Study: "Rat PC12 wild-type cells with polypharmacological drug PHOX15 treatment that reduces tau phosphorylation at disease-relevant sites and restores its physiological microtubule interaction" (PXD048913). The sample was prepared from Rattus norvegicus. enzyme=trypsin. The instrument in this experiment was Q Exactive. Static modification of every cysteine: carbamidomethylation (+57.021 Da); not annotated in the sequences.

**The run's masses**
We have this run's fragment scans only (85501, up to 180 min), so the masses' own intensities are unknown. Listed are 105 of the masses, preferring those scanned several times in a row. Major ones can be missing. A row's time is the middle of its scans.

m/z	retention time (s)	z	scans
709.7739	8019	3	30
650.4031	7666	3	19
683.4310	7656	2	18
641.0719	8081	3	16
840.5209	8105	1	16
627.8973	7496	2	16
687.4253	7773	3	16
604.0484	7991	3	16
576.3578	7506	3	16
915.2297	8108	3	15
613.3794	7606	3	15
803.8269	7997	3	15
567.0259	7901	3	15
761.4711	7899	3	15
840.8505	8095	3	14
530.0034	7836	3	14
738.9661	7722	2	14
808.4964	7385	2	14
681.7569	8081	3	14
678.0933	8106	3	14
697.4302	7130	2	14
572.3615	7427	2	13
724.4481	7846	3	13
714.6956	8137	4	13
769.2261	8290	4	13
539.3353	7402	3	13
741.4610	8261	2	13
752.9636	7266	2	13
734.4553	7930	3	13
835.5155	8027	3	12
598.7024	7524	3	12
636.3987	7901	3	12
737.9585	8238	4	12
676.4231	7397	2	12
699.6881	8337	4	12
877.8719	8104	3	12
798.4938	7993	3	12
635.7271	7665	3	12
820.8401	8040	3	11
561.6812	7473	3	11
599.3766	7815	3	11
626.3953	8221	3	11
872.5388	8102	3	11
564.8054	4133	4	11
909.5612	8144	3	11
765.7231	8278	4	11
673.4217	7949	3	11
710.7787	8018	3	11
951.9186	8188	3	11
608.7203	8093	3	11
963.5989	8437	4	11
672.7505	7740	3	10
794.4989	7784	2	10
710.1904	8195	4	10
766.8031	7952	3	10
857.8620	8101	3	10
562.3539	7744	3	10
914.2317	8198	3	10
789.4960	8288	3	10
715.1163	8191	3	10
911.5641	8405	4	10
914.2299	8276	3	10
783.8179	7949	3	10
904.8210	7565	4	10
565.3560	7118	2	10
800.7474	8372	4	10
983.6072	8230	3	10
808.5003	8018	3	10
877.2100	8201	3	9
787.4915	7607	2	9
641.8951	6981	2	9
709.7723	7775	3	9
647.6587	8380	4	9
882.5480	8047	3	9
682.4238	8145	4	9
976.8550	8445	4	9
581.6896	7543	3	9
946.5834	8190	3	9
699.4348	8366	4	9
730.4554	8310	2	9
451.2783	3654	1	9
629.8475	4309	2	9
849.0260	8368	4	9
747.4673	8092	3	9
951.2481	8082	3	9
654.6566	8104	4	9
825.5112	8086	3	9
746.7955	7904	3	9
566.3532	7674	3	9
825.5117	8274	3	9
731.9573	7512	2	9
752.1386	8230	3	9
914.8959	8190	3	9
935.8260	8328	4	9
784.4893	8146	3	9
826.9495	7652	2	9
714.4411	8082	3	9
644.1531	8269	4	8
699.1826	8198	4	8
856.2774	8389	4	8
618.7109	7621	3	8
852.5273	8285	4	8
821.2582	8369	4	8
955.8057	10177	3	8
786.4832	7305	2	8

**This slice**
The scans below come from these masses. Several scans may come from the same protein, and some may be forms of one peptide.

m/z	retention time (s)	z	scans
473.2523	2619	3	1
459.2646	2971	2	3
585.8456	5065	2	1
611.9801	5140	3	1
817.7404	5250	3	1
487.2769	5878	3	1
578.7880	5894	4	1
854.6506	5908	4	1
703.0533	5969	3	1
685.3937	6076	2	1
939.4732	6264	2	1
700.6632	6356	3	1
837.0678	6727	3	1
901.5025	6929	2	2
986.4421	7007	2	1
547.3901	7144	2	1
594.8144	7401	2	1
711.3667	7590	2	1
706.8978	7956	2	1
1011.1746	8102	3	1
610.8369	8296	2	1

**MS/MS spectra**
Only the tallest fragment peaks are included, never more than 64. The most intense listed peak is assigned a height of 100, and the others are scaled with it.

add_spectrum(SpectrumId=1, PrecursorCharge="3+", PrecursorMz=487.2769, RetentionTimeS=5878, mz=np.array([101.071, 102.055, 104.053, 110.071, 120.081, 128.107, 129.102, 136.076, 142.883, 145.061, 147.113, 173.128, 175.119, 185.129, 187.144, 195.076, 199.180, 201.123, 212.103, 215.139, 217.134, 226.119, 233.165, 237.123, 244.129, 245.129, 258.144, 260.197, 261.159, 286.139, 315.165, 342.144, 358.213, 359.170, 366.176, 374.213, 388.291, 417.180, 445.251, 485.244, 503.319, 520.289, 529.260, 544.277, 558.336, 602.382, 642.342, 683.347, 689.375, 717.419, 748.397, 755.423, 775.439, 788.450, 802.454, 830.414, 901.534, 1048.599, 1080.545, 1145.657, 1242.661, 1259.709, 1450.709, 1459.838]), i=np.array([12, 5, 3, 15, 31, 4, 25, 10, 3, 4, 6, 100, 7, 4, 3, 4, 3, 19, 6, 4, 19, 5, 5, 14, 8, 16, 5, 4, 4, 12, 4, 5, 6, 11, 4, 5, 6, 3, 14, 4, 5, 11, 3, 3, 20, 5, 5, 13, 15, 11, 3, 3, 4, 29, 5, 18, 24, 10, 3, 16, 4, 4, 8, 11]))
Candidate sequences:
1. TVNPFLADVDKLK: high, 99%
Ion assignments: 120.081: Imm-F, 129.102: y(1)-H2O, 147.113: y(1), 173.128: a(2), 185.129: int(LA), 201.123: b(2), 212.103: int(NP), 217.134: int(PF-CO), 233.165: int(FL-CO), 244.129: int(DK), 245.129: int(PF), 260.197: y(2), 261.159: int(FL), 286.139: int(ADV), 315.165: b(3), 358.213: int(PFL), 359.170: int(NPF), 388.291: y(3), 503.319: y(4), 544.277: int(PFLAD), 602.382: y(5), 717.419: y(6), 788.450: y(7), 901.534: y(8), 1048.599: y(9), 1145.657: y(10), 1242.661: y(11)-NH3, 1259.709: y(11)

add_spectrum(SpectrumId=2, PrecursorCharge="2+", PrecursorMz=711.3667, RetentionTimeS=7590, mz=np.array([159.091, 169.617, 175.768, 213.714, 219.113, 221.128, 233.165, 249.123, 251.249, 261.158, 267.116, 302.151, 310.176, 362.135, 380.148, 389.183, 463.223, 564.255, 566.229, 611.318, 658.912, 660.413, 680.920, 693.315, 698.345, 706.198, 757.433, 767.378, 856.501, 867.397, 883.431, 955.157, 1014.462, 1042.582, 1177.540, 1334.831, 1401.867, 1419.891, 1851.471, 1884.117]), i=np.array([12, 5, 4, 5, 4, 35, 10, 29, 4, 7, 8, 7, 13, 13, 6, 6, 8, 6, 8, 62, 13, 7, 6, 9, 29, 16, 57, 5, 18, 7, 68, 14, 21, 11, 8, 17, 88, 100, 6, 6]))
Candidate sequences:
1. DTYWVPISWVR: fairly high, 90%
Ion assignments: 159.091: Imm-W, 362.135: b(3)-H2O, 380.148: b(3), 566.229: b(4), 757.433: y(6), 856.501: y(7), 1042.582: y(8)
Probably co-isolated: TFIFSDLEYMGQSPGFYK/3 at m/z 710.67, with 249.123: b(2), 310.176: y(2), 611.318: y(5), 698.345: y(6), 883.431: y(8), 1177.540: y(10)

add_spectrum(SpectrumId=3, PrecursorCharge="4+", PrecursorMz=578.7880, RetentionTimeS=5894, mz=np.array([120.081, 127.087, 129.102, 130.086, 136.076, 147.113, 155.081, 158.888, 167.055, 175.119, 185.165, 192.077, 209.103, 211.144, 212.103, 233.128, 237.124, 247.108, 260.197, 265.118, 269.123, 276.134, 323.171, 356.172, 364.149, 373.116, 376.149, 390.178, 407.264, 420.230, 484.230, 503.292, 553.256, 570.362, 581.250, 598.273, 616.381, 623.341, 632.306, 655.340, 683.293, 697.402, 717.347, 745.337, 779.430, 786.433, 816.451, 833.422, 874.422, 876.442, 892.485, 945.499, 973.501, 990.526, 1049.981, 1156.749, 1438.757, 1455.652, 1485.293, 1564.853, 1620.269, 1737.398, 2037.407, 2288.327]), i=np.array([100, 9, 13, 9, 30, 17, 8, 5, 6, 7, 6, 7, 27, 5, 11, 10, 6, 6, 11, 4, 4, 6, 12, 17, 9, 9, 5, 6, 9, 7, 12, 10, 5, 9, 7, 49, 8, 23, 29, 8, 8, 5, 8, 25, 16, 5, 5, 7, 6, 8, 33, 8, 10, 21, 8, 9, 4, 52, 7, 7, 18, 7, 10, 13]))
Candidate sequences:
1. KDNTLTLAPYDACWNAFRR: low, 60%
2. anything else: low, 40%
Ion assignments: 120.081: Imm-F, 136.076: Imm-Y, 175.119: y(1), 376.149: int(PYD), 420.230: b(8)-H2O^2, 598.273: y(9)^2, 655.340: b(6)-H2O, 786.433: b(7), 1455.652: y(11)
Probably co-isolated: AHFQNFPNGVTDFIK/3 at m/z 578.96, with 147.113: y(1), 209.103: b(2), 260.197: y(2), 356.172: b(3), 407.264: y(3), 484.230: b(4), 623.341: y(5), 745.337: b(6), 779.430: y(7), 990.526: y(9)

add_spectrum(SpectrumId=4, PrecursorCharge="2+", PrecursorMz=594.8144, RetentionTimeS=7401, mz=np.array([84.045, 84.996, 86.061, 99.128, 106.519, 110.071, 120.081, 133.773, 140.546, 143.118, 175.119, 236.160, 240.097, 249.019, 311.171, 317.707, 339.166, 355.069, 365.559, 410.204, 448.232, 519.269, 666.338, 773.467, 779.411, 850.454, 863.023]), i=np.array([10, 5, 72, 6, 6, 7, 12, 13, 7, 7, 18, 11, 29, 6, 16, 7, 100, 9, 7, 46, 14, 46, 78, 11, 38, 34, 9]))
Candidate sequences:
1. [-17.0265]-QQVALFAAAMR: high, 99%
Ion assignments: 84.045: a(1), 120.081: Imm-F, 175.119: y(1), 240.097: b(2), 311.171: a(3), 339.166: b(3), 410.204: b(4), 448.232: y(4), 519.269: y(5), 666.338: y(6), 779.411: y(7), 850.454: y(8)

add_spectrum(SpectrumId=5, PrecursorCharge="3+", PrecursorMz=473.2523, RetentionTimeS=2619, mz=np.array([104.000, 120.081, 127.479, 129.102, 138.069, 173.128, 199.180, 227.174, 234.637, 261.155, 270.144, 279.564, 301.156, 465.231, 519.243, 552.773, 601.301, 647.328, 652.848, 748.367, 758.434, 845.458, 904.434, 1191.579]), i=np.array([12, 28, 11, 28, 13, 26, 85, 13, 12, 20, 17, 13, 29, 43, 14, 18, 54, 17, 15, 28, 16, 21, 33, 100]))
Candidate sequences:
1. IISSIEQKEENK: fairly high, 90%
Ion assignments: 129.102: y(1)-H2O, 199.180: a(2), 227.174: b(2), 261.155: y(2), 519.243: y(4), 552.773: y(9)^2, 647.328: y(5), 652.848: y(11)^2, 904.434: y(7), 1191.579: y(10)

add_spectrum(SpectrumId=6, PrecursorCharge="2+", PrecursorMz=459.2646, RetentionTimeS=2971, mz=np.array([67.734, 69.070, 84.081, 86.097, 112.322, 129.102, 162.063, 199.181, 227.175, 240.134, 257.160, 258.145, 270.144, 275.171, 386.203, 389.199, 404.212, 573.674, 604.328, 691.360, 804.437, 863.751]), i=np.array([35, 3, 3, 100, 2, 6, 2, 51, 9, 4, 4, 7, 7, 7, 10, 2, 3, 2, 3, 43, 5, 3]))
Relative to scan 5, the neutral mass is about 500.22 Da lighter. Shared peaks include scan 5's b(2). Moved by the same mass: that scan's y(7) to 404.212 (y(3) here), y(10) to 691.360 (y(6) here).
Candidate sequences:
1. IISSIEQK: fairly high, 90%
Ion assignments: 84.081: Imm-K-NH3, 86.097: Imm-L/I, 129.102: y(1)-H2O, 199.181: a(2), 227.175: b(2), 257.160: y(2)-H2O, 258.145: y(2)-NH3, 275.171: y(2), 386.203: y(3)-H2O, 404.212: y(3), 604.328: y(5), 691.360: y(6), 804.437: y(7)

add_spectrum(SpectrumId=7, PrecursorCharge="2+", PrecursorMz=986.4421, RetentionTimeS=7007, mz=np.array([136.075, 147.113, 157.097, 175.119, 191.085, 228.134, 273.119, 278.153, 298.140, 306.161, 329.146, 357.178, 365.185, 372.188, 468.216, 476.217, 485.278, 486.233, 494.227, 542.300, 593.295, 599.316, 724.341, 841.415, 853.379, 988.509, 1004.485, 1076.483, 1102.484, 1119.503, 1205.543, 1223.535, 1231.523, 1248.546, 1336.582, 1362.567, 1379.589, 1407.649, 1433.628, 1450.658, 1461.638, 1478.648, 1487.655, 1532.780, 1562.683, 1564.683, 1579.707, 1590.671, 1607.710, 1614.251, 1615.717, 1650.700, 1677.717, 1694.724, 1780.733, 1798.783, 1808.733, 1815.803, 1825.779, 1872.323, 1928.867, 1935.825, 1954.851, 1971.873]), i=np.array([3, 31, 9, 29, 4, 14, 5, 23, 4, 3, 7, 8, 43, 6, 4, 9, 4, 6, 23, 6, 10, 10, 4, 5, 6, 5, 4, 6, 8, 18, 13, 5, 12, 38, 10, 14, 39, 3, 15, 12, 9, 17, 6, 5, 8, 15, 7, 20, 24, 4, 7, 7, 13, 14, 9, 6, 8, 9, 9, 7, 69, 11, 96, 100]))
Candidate sequences:
1. [+43.0058]-LAEQAERYDEMVESMK: fairly high, 85%
2. anything else: very low, 15%
Ion assignments: 136.075: Imm-Y, 147.113: y(1), 157.097: b(1), 228.134: b(2), 278.153: y(2), 329.146: int(AEQ), 357.178: b(3), 365.185: y(3), 468.216: b(4)-NH3, 476.217: y(4)-H2O, 494.227: y(4), 593.295: y(5), 724.341: y(6), 841.415: b(7), 853.379: y(7), 1004.485: b(8), 1102.484: b(9)-NH3, 1119.503: b(9), 1231.523: b(10)-NH3, 1248.546: b(10), 1362.567: b(11)-NH3, 1379.589: b(11), 1450.658: a(12), 1461.638: b(12)-NH3, 1478.648: b(12), 1487.655: y(12), 1579.707: a(13), 1590.671: b(13)-NH3, 1607.710: b(13), 1615.717: y(13), 1677.717: b(14)-NH3, 1694.724: b(14), 1798.783: y(15)-NH3, 1808.733: b(15)-NH3, 1815.803: y(15), 1825.779: b(15), 1971.873: prec

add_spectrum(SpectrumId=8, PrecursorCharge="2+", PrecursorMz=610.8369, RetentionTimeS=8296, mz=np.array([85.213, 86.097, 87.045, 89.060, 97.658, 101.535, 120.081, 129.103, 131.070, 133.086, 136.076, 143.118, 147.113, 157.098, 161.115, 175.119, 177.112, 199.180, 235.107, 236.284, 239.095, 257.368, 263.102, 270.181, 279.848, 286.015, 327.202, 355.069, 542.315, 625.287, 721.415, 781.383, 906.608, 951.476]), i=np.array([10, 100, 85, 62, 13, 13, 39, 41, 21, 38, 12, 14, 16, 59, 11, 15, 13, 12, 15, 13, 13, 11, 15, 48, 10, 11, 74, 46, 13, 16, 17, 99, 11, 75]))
Candidate sequences:
1. [+43.0058]-LLGLGVTDFSR: fairly high, 85%
2. anything else: very low, 15%
Ion assignments: 86.097: Imm-L/I, 120.081: Imm-F, 129.103: a(1), 157.098: b(1), 175.119: y(1), 235.107: int(FS), 263.102: int(DF), 270.181: b(2), 327.202: b(3), 625.287: y(5), 781.383: y(7)

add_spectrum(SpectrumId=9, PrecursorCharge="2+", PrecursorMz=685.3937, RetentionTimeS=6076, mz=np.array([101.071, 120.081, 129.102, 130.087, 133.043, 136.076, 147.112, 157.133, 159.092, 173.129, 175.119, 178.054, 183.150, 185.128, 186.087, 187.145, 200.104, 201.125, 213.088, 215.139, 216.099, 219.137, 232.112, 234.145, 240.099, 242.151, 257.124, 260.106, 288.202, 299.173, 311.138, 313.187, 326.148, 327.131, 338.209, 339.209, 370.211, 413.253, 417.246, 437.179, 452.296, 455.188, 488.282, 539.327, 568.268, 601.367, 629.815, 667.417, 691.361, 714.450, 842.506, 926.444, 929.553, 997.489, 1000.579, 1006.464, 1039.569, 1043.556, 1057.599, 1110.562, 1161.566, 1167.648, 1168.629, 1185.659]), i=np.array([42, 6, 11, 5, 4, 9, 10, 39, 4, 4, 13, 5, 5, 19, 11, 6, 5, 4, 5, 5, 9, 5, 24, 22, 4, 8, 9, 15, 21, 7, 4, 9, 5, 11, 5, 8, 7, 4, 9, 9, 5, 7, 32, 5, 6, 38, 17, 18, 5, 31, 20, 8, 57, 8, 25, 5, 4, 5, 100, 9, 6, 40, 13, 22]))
Candidate sequences:
1. ALQGASQIIAEIR: high, 99%
Ion assignments: 101.071: Imm-Q, 157.133: a(2), 175.119: y(1), 185.128: b(2), 186.087: int(QG), 216.099: int(SQ), 242.151: int(LQ), 257.124: int(QGA), 288.202: y(2), 299.173: int(LQG), 313.187: b(3), 370.211: b(4), 417.246: y(3), 488.282: y(4), 601.367: y(5), 714.450: y(6), 842.506: y(7), 1000.579: y(9), 1057.599: y(10), 1167.648: y(11)-H2O, 1168.629: y(11)-NH3, 1185.659: y(11)

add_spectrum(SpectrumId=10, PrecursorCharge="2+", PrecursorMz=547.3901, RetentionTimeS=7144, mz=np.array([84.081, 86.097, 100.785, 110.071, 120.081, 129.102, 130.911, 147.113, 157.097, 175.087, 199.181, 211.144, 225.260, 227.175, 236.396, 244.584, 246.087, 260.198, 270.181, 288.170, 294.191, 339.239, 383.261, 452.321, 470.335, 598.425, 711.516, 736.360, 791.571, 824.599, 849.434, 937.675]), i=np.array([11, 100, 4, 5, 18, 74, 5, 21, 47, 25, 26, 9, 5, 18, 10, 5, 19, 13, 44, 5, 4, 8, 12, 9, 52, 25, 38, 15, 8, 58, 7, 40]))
Candidate sequences:
1. [+43.0058]-IILLKPIIK: fairly high, 90%
Ion assignments: 84.081: Imm-K-NH3, 86.097: Imm-L/I, 129.102: a(1), 147.113: y(1), 157.097: b(1), 199.181: int(IL-CO), 211.144: int(PI), 227.175: int(IL), 260.198: y(2), 270.181: b(2), 339.239: int(LKP), 383.261: b(3), 452.321: y(4)-H2O, 470.335: y(4), 598.425: y(5), 711.516: y(6), 824.599: y(7), 937.675: y(8)

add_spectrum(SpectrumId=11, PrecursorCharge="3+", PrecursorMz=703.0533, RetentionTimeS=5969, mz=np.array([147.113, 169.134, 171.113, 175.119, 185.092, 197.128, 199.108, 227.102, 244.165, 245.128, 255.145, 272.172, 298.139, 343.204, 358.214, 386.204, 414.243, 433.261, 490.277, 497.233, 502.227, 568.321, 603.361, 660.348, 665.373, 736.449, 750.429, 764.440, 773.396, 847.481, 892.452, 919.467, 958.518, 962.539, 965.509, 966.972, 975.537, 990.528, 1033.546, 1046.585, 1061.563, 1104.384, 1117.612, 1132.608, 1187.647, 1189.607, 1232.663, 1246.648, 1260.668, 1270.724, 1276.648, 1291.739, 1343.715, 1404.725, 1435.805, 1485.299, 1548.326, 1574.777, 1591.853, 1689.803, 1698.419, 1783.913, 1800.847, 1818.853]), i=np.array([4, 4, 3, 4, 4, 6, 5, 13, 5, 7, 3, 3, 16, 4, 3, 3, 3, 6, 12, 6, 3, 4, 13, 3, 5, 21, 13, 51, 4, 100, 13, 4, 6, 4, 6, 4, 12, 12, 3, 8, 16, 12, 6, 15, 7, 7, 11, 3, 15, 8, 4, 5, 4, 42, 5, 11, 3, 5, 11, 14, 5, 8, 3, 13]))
Candidate sequences:
1. VASRPGPVPEAAQPFLFAPR: high, 99%
Ion assignments: 169.134: int(PV-CO), 171.113: b(2), 175.119: y(1), 197.128: int(PV), 199.108: int(PE-CO), 227.102: int(PE), 245.128: int(PF), 255.145: y(2)-NH3, 272.172: y(2), 298.139: int(PEA), 343.204: y(3), 358.214: int(PFL), 414.243: b(4), 490.277: y(4), 497.233: int(PEAAQ), 568.321: b(6), 603.361: y(5), 665.373: b(7), 736.449: a(8), 750.429: y(6), 764.440: b(8), 847.481: y(7), 958.518: y(8)-NH3, 962.539: a(10), 975.537: y(8), 990.528: b(10), 1046.585: y(9), 1061.563: b(11), 1117.612: y(10), 1132.608: b(12), 1246.648: y(11), 1260.668: b(13), 1343.715: y(12)

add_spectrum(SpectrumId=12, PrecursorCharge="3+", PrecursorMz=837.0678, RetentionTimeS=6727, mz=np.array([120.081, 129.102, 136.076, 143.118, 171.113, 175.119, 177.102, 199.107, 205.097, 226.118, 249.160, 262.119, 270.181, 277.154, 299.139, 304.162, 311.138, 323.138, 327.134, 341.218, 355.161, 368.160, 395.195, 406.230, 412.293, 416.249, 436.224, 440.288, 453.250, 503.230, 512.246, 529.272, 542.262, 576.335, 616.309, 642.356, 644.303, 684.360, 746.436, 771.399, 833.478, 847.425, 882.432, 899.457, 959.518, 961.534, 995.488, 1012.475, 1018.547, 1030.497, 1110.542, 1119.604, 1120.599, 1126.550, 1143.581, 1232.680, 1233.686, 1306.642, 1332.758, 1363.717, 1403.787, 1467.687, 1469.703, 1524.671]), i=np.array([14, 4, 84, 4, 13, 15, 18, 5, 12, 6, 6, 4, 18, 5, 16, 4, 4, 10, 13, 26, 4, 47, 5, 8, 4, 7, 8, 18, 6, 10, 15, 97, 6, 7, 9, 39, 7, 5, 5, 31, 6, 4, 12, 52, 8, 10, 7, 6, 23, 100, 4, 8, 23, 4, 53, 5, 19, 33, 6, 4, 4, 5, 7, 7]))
Candidate sequences:
1. AAVGTACGLALGNYDDLYHWSVR: low, 60%
2. anything else: low, 40%
Ion assignments: 136.076: Imm-Y, 175.119: y(1), 453.250: b(6)-H2O, 529.272: y(8)-H2O^2, 684.360: y(5), 847.425: y(6), 1467.687: y(11), 1524.671: y(12)
Probably co-isolated: GFYYLMQELPQER/2 at m/z 837.40, with 205.097: b(2), 304.162: y(2), 368.160: b(3), 642.356: y(5), 771.399: y(6), 899.457: y(7), 1030.497: y(8), 1143.581: y(9), 1306.642: y(10)

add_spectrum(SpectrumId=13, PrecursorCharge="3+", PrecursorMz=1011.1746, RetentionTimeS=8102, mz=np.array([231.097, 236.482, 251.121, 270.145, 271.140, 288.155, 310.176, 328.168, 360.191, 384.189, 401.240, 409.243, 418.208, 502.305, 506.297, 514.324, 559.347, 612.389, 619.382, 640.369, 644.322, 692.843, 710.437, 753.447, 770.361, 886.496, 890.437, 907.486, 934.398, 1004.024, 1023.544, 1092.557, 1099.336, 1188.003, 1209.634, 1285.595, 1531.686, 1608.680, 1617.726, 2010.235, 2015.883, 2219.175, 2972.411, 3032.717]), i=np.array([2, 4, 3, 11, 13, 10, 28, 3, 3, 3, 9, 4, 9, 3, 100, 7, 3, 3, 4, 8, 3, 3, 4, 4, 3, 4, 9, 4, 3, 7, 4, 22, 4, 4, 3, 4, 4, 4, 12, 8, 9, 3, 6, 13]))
Candidate sequences:
1. STVLLGSISGGTDIISCFMGQNSSIPVYK: fairly high, 90%
Ion assignments: 270.145: b(3)-H2O, 288.155: b(3), 310.176: y(2), 360.191: int(PVY), 401.240: b(4), 409.243: y(3), 506.297: y(4), 514.324: b(5), 619.382: y(5), 640.369: b(7)-H2O, 753.447: b(8)-H2O, 907.486: y(8), 1092.557: y(10), 1617.726: y(14)

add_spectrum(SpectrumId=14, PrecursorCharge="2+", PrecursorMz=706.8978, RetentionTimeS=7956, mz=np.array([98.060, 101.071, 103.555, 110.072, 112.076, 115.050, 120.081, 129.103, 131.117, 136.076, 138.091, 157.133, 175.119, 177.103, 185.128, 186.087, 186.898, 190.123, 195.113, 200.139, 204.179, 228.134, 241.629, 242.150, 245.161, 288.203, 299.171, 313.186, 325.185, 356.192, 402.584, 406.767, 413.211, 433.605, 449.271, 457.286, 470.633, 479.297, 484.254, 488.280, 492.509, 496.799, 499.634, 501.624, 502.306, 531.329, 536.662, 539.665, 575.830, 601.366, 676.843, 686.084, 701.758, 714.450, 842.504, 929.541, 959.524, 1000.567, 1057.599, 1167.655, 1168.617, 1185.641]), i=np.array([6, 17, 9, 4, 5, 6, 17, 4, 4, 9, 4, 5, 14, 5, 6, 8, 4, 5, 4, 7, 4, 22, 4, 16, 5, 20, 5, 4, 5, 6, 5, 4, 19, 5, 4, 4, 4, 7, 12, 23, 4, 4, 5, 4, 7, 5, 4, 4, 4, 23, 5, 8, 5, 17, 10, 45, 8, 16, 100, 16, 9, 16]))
Relative to scan 9, the neutral mass is about 43.01 Da heavier. The peaks in common include that scan's y(1), y(2), y(4), y(5), y(6), y(7) and y(10). Moved by the same mass: that scan's b(2) to 228.134, b(3) to 356.192, b(4) to 413.211.
Candidate sequences:
1. [+43.0058]-ALQGASQIIAEIR: fairly high, 85%
2. anything else: very low, 15%
Ion assignments: 101.071: Imm-Q, 115.050: b(1), 157.133: int(IA-CO), 175.119: y(1), 185.128: int(IA), 186.087: int(QG), 200.139: a(2), 228.134: b(2), 242.150: int(LQ), 288.203: y(2), 299.171: int(LQG), 356.192: b(3), 413.211: b(4), 484.254: b(5), 488.280: y(4), 601.366: y(5), 714.450: y(6), 842.504: y(7), 929.541: y(8), 1057.599: y(10), 1167.655: y(11)-H2O

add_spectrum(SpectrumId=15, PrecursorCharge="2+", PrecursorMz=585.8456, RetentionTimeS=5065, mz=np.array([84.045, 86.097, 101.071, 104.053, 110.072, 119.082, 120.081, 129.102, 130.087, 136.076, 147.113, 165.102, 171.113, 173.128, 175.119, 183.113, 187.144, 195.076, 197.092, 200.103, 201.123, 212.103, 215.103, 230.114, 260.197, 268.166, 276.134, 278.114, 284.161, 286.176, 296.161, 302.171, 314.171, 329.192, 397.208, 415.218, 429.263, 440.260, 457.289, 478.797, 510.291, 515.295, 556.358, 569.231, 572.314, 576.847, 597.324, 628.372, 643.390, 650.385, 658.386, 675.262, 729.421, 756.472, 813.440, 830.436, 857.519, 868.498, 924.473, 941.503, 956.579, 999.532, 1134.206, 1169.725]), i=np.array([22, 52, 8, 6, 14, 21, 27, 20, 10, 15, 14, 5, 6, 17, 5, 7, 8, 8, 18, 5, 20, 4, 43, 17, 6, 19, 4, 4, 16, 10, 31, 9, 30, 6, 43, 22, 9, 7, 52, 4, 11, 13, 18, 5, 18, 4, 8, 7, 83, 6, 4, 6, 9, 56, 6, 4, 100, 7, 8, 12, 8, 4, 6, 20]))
Candidate sequences:
1. [+42.0106]-ATVTLSVPGRK: high, 99%
Ion assignments: 86.097: Imm-L/I, 129.102: y(1)-H2O, 130.087: y(1)-NH3, 147.113: y(1), 173.128: int(TV-CO), 183.113: int(TV-H2O), 197.092: b(2)-H2O, 201.123: int(TV), 215.103: b(2), 284.161: int(SVP), 286.176: a(3), 296.161: b(3)-H2O, 302.171: int(TVT), 314.171: b(3), 397.208: b(4)-H2O, 415.218: b(4), 429.263: y(8)^2, 440.260: y(4)-NH3, 457.289: y(4), 478.797: y(9)^2, 510.291: b(5)-H2O, 556.358: y(5), 576.847: prec-H2O^2, 597.324: b(6)-H2O, 643.390: y(6), 756.472: y(7), 857.519: y(8), 956.579: y(9)

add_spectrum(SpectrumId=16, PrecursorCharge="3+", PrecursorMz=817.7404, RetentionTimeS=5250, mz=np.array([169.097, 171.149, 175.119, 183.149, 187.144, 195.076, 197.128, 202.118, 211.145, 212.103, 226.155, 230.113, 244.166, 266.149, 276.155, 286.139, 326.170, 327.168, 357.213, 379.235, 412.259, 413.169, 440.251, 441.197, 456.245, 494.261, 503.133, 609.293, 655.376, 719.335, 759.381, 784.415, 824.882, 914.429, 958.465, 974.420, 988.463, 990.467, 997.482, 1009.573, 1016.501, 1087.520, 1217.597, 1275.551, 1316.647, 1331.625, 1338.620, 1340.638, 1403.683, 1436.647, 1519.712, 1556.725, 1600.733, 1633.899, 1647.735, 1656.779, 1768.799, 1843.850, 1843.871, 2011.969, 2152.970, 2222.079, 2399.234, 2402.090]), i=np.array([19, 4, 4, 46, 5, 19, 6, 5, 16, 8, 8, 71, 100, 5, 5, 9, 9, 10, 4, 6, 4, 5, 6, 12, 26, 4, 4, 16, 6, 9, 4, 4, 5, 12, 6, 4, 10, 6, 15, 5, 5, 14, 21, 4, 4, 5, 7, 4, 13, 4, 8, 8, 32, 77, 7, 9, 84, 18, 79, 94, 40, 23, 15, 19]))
Candidate sequences:
1. TQPIPAPVEDSVSNTMEAKPDPK: high, 99%
Ion assignments: 169.097: int(PA), 183.149: int(PI-CO), 197.128: int(PV), 202.118: a(2), 211.145: int(PI), 212.103: b(2)-H2O, 226.155: y(2)-H2O, 230.113: b(2), 244.166: y(2), 266.149: int(PAP), 326.170: int(PVE), 327.168: b(3), 379.235: int(PIPA), 440.251: b(4), 441.197: int(PVED), 456.245: y(4), 494.261: int(PAPVE), 609.293: y(11)^2, 655.376: y(6), 784.415: y(7), 997.482: y(19)-H2O^2, 1016.501: y(9), 1217.597: y(11), 1316.647: y(12), 1403.683: y(13), 1519.712: b(15)-NH3, 1647.735: y(15), 1843.871: y(17), 2011.969: y(19), 2222.079: y(21)

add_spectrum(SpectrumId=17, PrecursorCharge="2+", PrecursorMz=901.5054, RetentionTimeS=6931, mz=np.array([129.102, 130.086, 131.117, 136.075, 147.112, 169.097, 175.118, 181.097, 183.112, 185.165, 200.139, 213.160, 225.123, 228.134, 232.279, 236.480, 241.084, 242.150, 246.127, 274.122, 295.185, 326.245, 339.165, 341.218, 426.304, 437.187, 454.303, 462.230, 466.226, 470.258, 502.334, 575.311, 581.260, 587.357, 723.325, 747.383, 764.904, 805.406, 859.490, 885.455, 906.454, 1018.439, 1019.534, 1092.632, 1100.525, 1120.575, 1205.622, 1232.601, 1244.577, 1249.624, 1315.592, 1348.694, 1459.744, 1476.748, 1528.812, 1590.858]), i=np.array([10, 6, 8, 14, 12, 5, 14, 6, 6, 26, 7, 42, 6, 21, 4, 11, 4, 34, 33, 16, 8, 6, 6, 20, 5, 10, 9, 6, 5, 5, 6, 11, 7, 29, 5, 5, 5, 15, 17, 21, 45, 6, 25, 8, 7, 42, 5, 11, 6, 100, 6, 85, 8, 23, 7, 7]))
Candidate sequences:
1. LVLQVETLTTELSAER: fairly high, 90%
Ion assignments: 175.118: y(1), 185.165: a(2), 200.139: int(QV-CO), 213.160: b(2), 228.134: int(QV), 242.150: int(LQ), 326.245: b(3), 341.218: int(VLQ), 426.304: a(4), 454.303: b(4), 462.230: y(4), 470.258: int(LQVE), 575.311: y(5), 805.406: y(7), 906.454: y(8), 1019.534: y(9), 1120.575: y(10), 1232.601: y(11)-NH3, 1249.624: y(11), 1348.694: y(12), 1459.744: y(13)-NH3, 1476.748: y(13)

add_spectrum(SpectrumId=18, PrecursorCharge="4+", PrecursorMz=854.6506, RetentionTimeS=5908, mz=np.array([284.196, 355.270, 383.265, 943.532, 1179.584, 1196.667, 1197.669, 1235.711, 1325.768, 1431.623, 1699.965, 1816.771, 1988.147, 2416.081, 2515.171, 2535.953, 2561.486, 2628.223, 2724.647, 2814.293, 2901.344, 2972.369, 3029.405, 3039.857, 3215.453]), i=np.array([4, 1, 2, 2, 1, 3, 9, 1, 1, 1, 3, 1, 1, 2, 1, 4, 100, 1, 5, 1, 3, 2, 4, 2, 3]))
Candidate sequences:
1. TVWGASGELVCTKPIPCQPTHFWNDENGSK: fairly high, 90%
Ion assignments: 1431.623: y(12), 1816.771: y(15), 2416.081: y(20), 2515.171: y(21), 2628.223: y(22), 2814.293: y(24), 2901.344: y(25), 2972.369: y(26), 3029.405: y(27), 3215.453: y(28)

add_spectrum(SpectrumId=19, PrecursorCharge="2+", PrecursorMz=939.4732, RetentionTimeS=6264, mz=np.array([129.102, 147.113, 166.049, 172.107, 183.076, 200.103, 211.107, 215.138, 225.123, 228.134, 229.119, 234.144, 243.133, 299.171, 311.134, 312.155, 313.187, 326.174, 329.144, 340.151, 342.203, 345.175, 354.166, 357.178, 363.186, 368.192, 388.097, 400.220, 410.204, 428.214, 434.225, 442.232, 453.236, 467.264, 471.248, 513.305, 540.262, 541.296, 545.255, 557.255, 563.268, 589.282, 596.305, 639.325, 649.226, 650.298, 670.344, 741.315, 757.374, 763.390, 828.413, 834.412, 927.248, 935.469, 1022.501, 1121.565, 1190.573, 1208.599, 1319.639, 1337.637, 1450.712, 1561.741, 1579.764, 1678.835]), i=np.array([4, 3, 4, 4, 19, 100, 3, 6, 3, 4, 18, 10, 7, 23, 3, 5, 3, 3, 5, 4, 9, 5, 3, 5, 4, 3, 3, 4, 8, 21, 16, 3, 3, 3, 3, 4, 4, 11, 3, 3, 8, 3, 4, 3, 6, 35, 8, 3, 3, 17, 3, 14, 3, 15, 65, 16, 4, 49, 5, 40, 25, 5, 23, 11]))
Candidate sequences:
1. AQVELESVSTALSEAESK: high, 99%
Ion assignments: 129.102: y(1)-H2O, 147.113: y(1), 172.107: a(2), 183.076: b(2)-NH3, 200.103: b(2), 211.107: int(VE-H2O), 215.138: int(EL-CO), 225.123: int(EL-H2O), 228.134: int(QV), 229.119: int(VE), 234.144: y(2), 243.133: int(EL), 299.171: b(3), 342.203: int(VEL), 345.175: y(3)-H2O, 357.178: int(QVE), 363.186: y(3), 400.220: a(4), 410.204: b(4)-H2O, 428.214: b(4), 434.225: y(4), 471.248: int(VELE), 513.305: a(5), 541.296: b(5), 545.255: y(5)-H2O, 563.268: y(5), 650.298: y(6), 670.344: b(6), 757.374: b(7), 763.390: y(7), 834.412: y(8), 935.469: y(9), 1022.501: y(10), 1121.565: y(11), 1190.573: y(12)-H2O, 1208.599: y(12), 1319.639: y(13)-H2O, 1337.637: y(13), 1450.712: y(14), 1561.741: y(15)-H2O, 1579.764: y(15), 1678.835: y(16)

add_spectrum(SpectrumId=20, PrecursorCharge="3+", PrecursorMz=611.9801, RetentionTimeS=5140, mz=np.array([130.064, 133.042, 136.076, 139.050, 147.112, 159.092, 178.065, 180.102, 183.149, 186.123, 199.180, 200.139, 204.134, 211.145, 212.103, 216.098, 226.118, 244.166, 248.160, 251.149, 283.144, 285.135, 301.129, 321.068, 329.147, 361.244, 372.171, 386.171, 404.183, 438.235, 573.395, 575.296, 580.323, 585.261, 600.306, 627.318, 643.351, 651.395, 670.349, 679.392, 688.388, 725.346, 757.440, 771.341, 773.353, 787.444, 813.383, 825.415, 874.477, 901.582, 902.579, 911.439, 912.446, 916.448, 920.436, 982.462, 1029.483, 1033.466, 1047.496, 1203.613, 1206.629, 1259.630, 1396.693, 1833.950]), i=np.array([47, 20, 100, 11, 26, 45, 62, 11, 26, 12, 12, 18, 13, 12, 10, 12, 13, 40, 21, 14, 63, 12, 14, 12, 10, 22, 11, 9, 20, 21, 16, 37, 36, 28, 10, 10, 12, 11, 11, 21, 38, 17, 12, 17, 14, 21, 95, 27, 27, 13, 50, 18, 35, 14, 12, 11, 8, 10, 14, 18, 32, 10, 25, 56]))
Candidate sequences:
1. NLRDQADFSVLHYAGK: high, 99%
Ion assignments: 136.076: Imm-Y, 147.112: y(1), 186.123: y(2)-H2O, 200.139: a(2), 204.134: y(2), 438.235: y(4), 575.296: y(5), 627.318: b(5), 688.388: y(6), 787.444: y(7), 813.383: b(7), 874.477: y(8), 1029.483: b(9)-H2O, 1047.496: b(9), 1259.630: b(11), 1396.693: b(12)

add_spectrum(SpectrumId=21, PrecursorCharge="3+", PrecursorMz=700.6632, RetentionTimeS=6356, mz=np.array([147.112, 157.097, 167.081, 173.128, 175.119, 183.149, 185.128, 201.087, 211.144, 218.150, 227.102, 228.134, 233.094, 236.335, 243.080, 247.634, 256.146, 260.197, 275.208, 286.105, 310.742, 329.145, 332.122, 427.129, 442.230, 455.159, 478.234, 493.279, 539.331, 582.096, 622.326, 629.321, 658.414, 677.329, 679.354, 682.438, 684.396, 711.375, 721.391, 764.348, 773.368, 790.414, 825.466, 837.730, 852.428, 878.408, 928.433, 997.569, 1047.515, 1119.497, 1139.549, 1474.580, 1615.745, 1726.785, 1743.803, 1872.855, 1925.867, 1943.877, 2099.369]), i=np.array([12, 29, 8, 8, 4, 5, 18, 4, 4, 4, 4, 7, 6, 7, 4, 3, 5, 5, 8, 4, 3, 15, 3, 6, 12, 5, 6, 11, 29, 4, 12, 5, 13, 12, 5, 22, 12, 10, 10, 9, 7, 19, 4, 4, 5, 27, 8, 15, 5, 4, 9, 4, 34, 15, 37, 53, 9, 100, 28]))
Relative to scan 7, the neutral mass is about 128.10 Da heavier. The peaks in common include that scan's b(1), b(2), b(9) and y(1). Moved by the same mass: that scan's y(3) to 493.279 (y(4) here), y(4) to 622.326 (y(5) here), y(5) to 721.391 (y(6) here), y(6) to 852.428 (y(7) here), y(12) to 1615.745 (y(13) here).
Candidate sequences:
1. [+43.0058]-LAEQAERYDEMVESMKK: fairly high, 85%
2. anything else: very low, 15%
Ion assignments: 147.112: y(1), 157.097: b(1), 201.087: int(AE), 228.134: b(2), 275.208: y(2), 329.145: int(AEQ), 493.279: y(4), 622.326: y(5), 721.391: y(6), 764.348: y(12)-NH3^2, 852.428: y(7), 1119.497: b(9), 1615.745: y(13), 1726.785: y(14)-NH3, 1743.803: y(14), 1872.855: y(15), 1925.867: y(16)-H2O, 1943.877: y(16)

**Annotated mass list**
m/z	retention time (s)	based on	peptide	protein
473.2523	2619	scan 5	IISSIEQKEENK	Ywhae
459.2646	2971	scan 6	IISSIEQK	Ywhae
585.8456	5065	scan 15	[+42.0106]-ATVTLSVPGRK	Myh14
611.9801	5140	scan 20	NLRDQADFSVLHYAGK	Myh14
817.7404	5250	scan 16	TQPIPAPVEDSVSNTMEAKPDPK	Ckap5
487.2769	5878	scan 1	TVNPFLADVDKLK	Ckap5
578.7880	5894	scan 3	KDNTLTLAPYDACWNAFRR (uncertain)	Eif2b3, if the peptide is right
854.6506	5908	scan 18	TVWGASGELVCTKPIPCQPTHFWNDENGSK	Aacs
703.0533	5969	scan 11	VASRPGPVPEAAQPFLFAPR	Myh14
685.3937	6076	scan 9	ALQGASQIIAEIR	Dnm1l
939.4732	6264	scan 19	AQVELESVSTALSEAESK	Myh14
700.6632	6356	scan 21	[+43.0058]-LAEQAERYDEMVESMKK	Ywhae
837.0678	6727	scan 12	AAVGTACGLALGNYDDLYHWSVR (uncertain)	Aacs, if the peptide is right
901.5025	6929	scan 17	LVLQVETLTTELSAER	Myh14
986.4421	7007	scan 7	[+43.0058]-LAEQAERYDEMVESMK	Ywhae
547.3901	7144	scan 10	[+43.0058]-IILLKPIIK	Ckap5
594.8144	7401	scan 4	[-17.0265]-QQVALFAAAMR	Aacs
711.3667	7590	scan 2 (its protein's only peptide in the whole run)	DTYWVPISWVR	Mpp3 (rests on one peptide)
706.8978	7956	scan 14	[+43.0058]-ALQGASQIIAEIR	Dnm1l
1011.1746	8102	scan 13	STVLLGSISGGTDIISCFMGQNSSIPVYK	Aacs
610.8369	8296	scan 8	[+43.0058]-LLGLGVTDFSR	Myh14

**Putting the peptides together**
- Scans 1, 10 and 16: 3 peptides of Cytoskeleton-associated protein 5 (Ckap5, A0A8I6ALB1). These scans cover residues 159-167, 474-486 and 1103-1125 of its 2040 residues.
- Scans 4, 13 and 18: 3 peptides of Acetoacetyl-CoA synthetase (Aacs, Q9JMI1). These scans cover residues 136-146, 428-456 and 477-506 of its 672 residues. Scan 12 may belong here too.
- Scans 5, 6, 7 and 21: 4 peptides of 14-3-3 protein epsilon (Ywhae, P62260). These scans cover residues 13-29 and 62-73 of its 255 residues.
- Scans 8, 11, 15, 17, 19 and 20: 6 peptides of Myosin heavy chain 14 (Myh14, F1LNF0). These scans cover residues 15-45, 420-430, 604-619, 1319-1336 and 1796-1811 of its 2013 residues.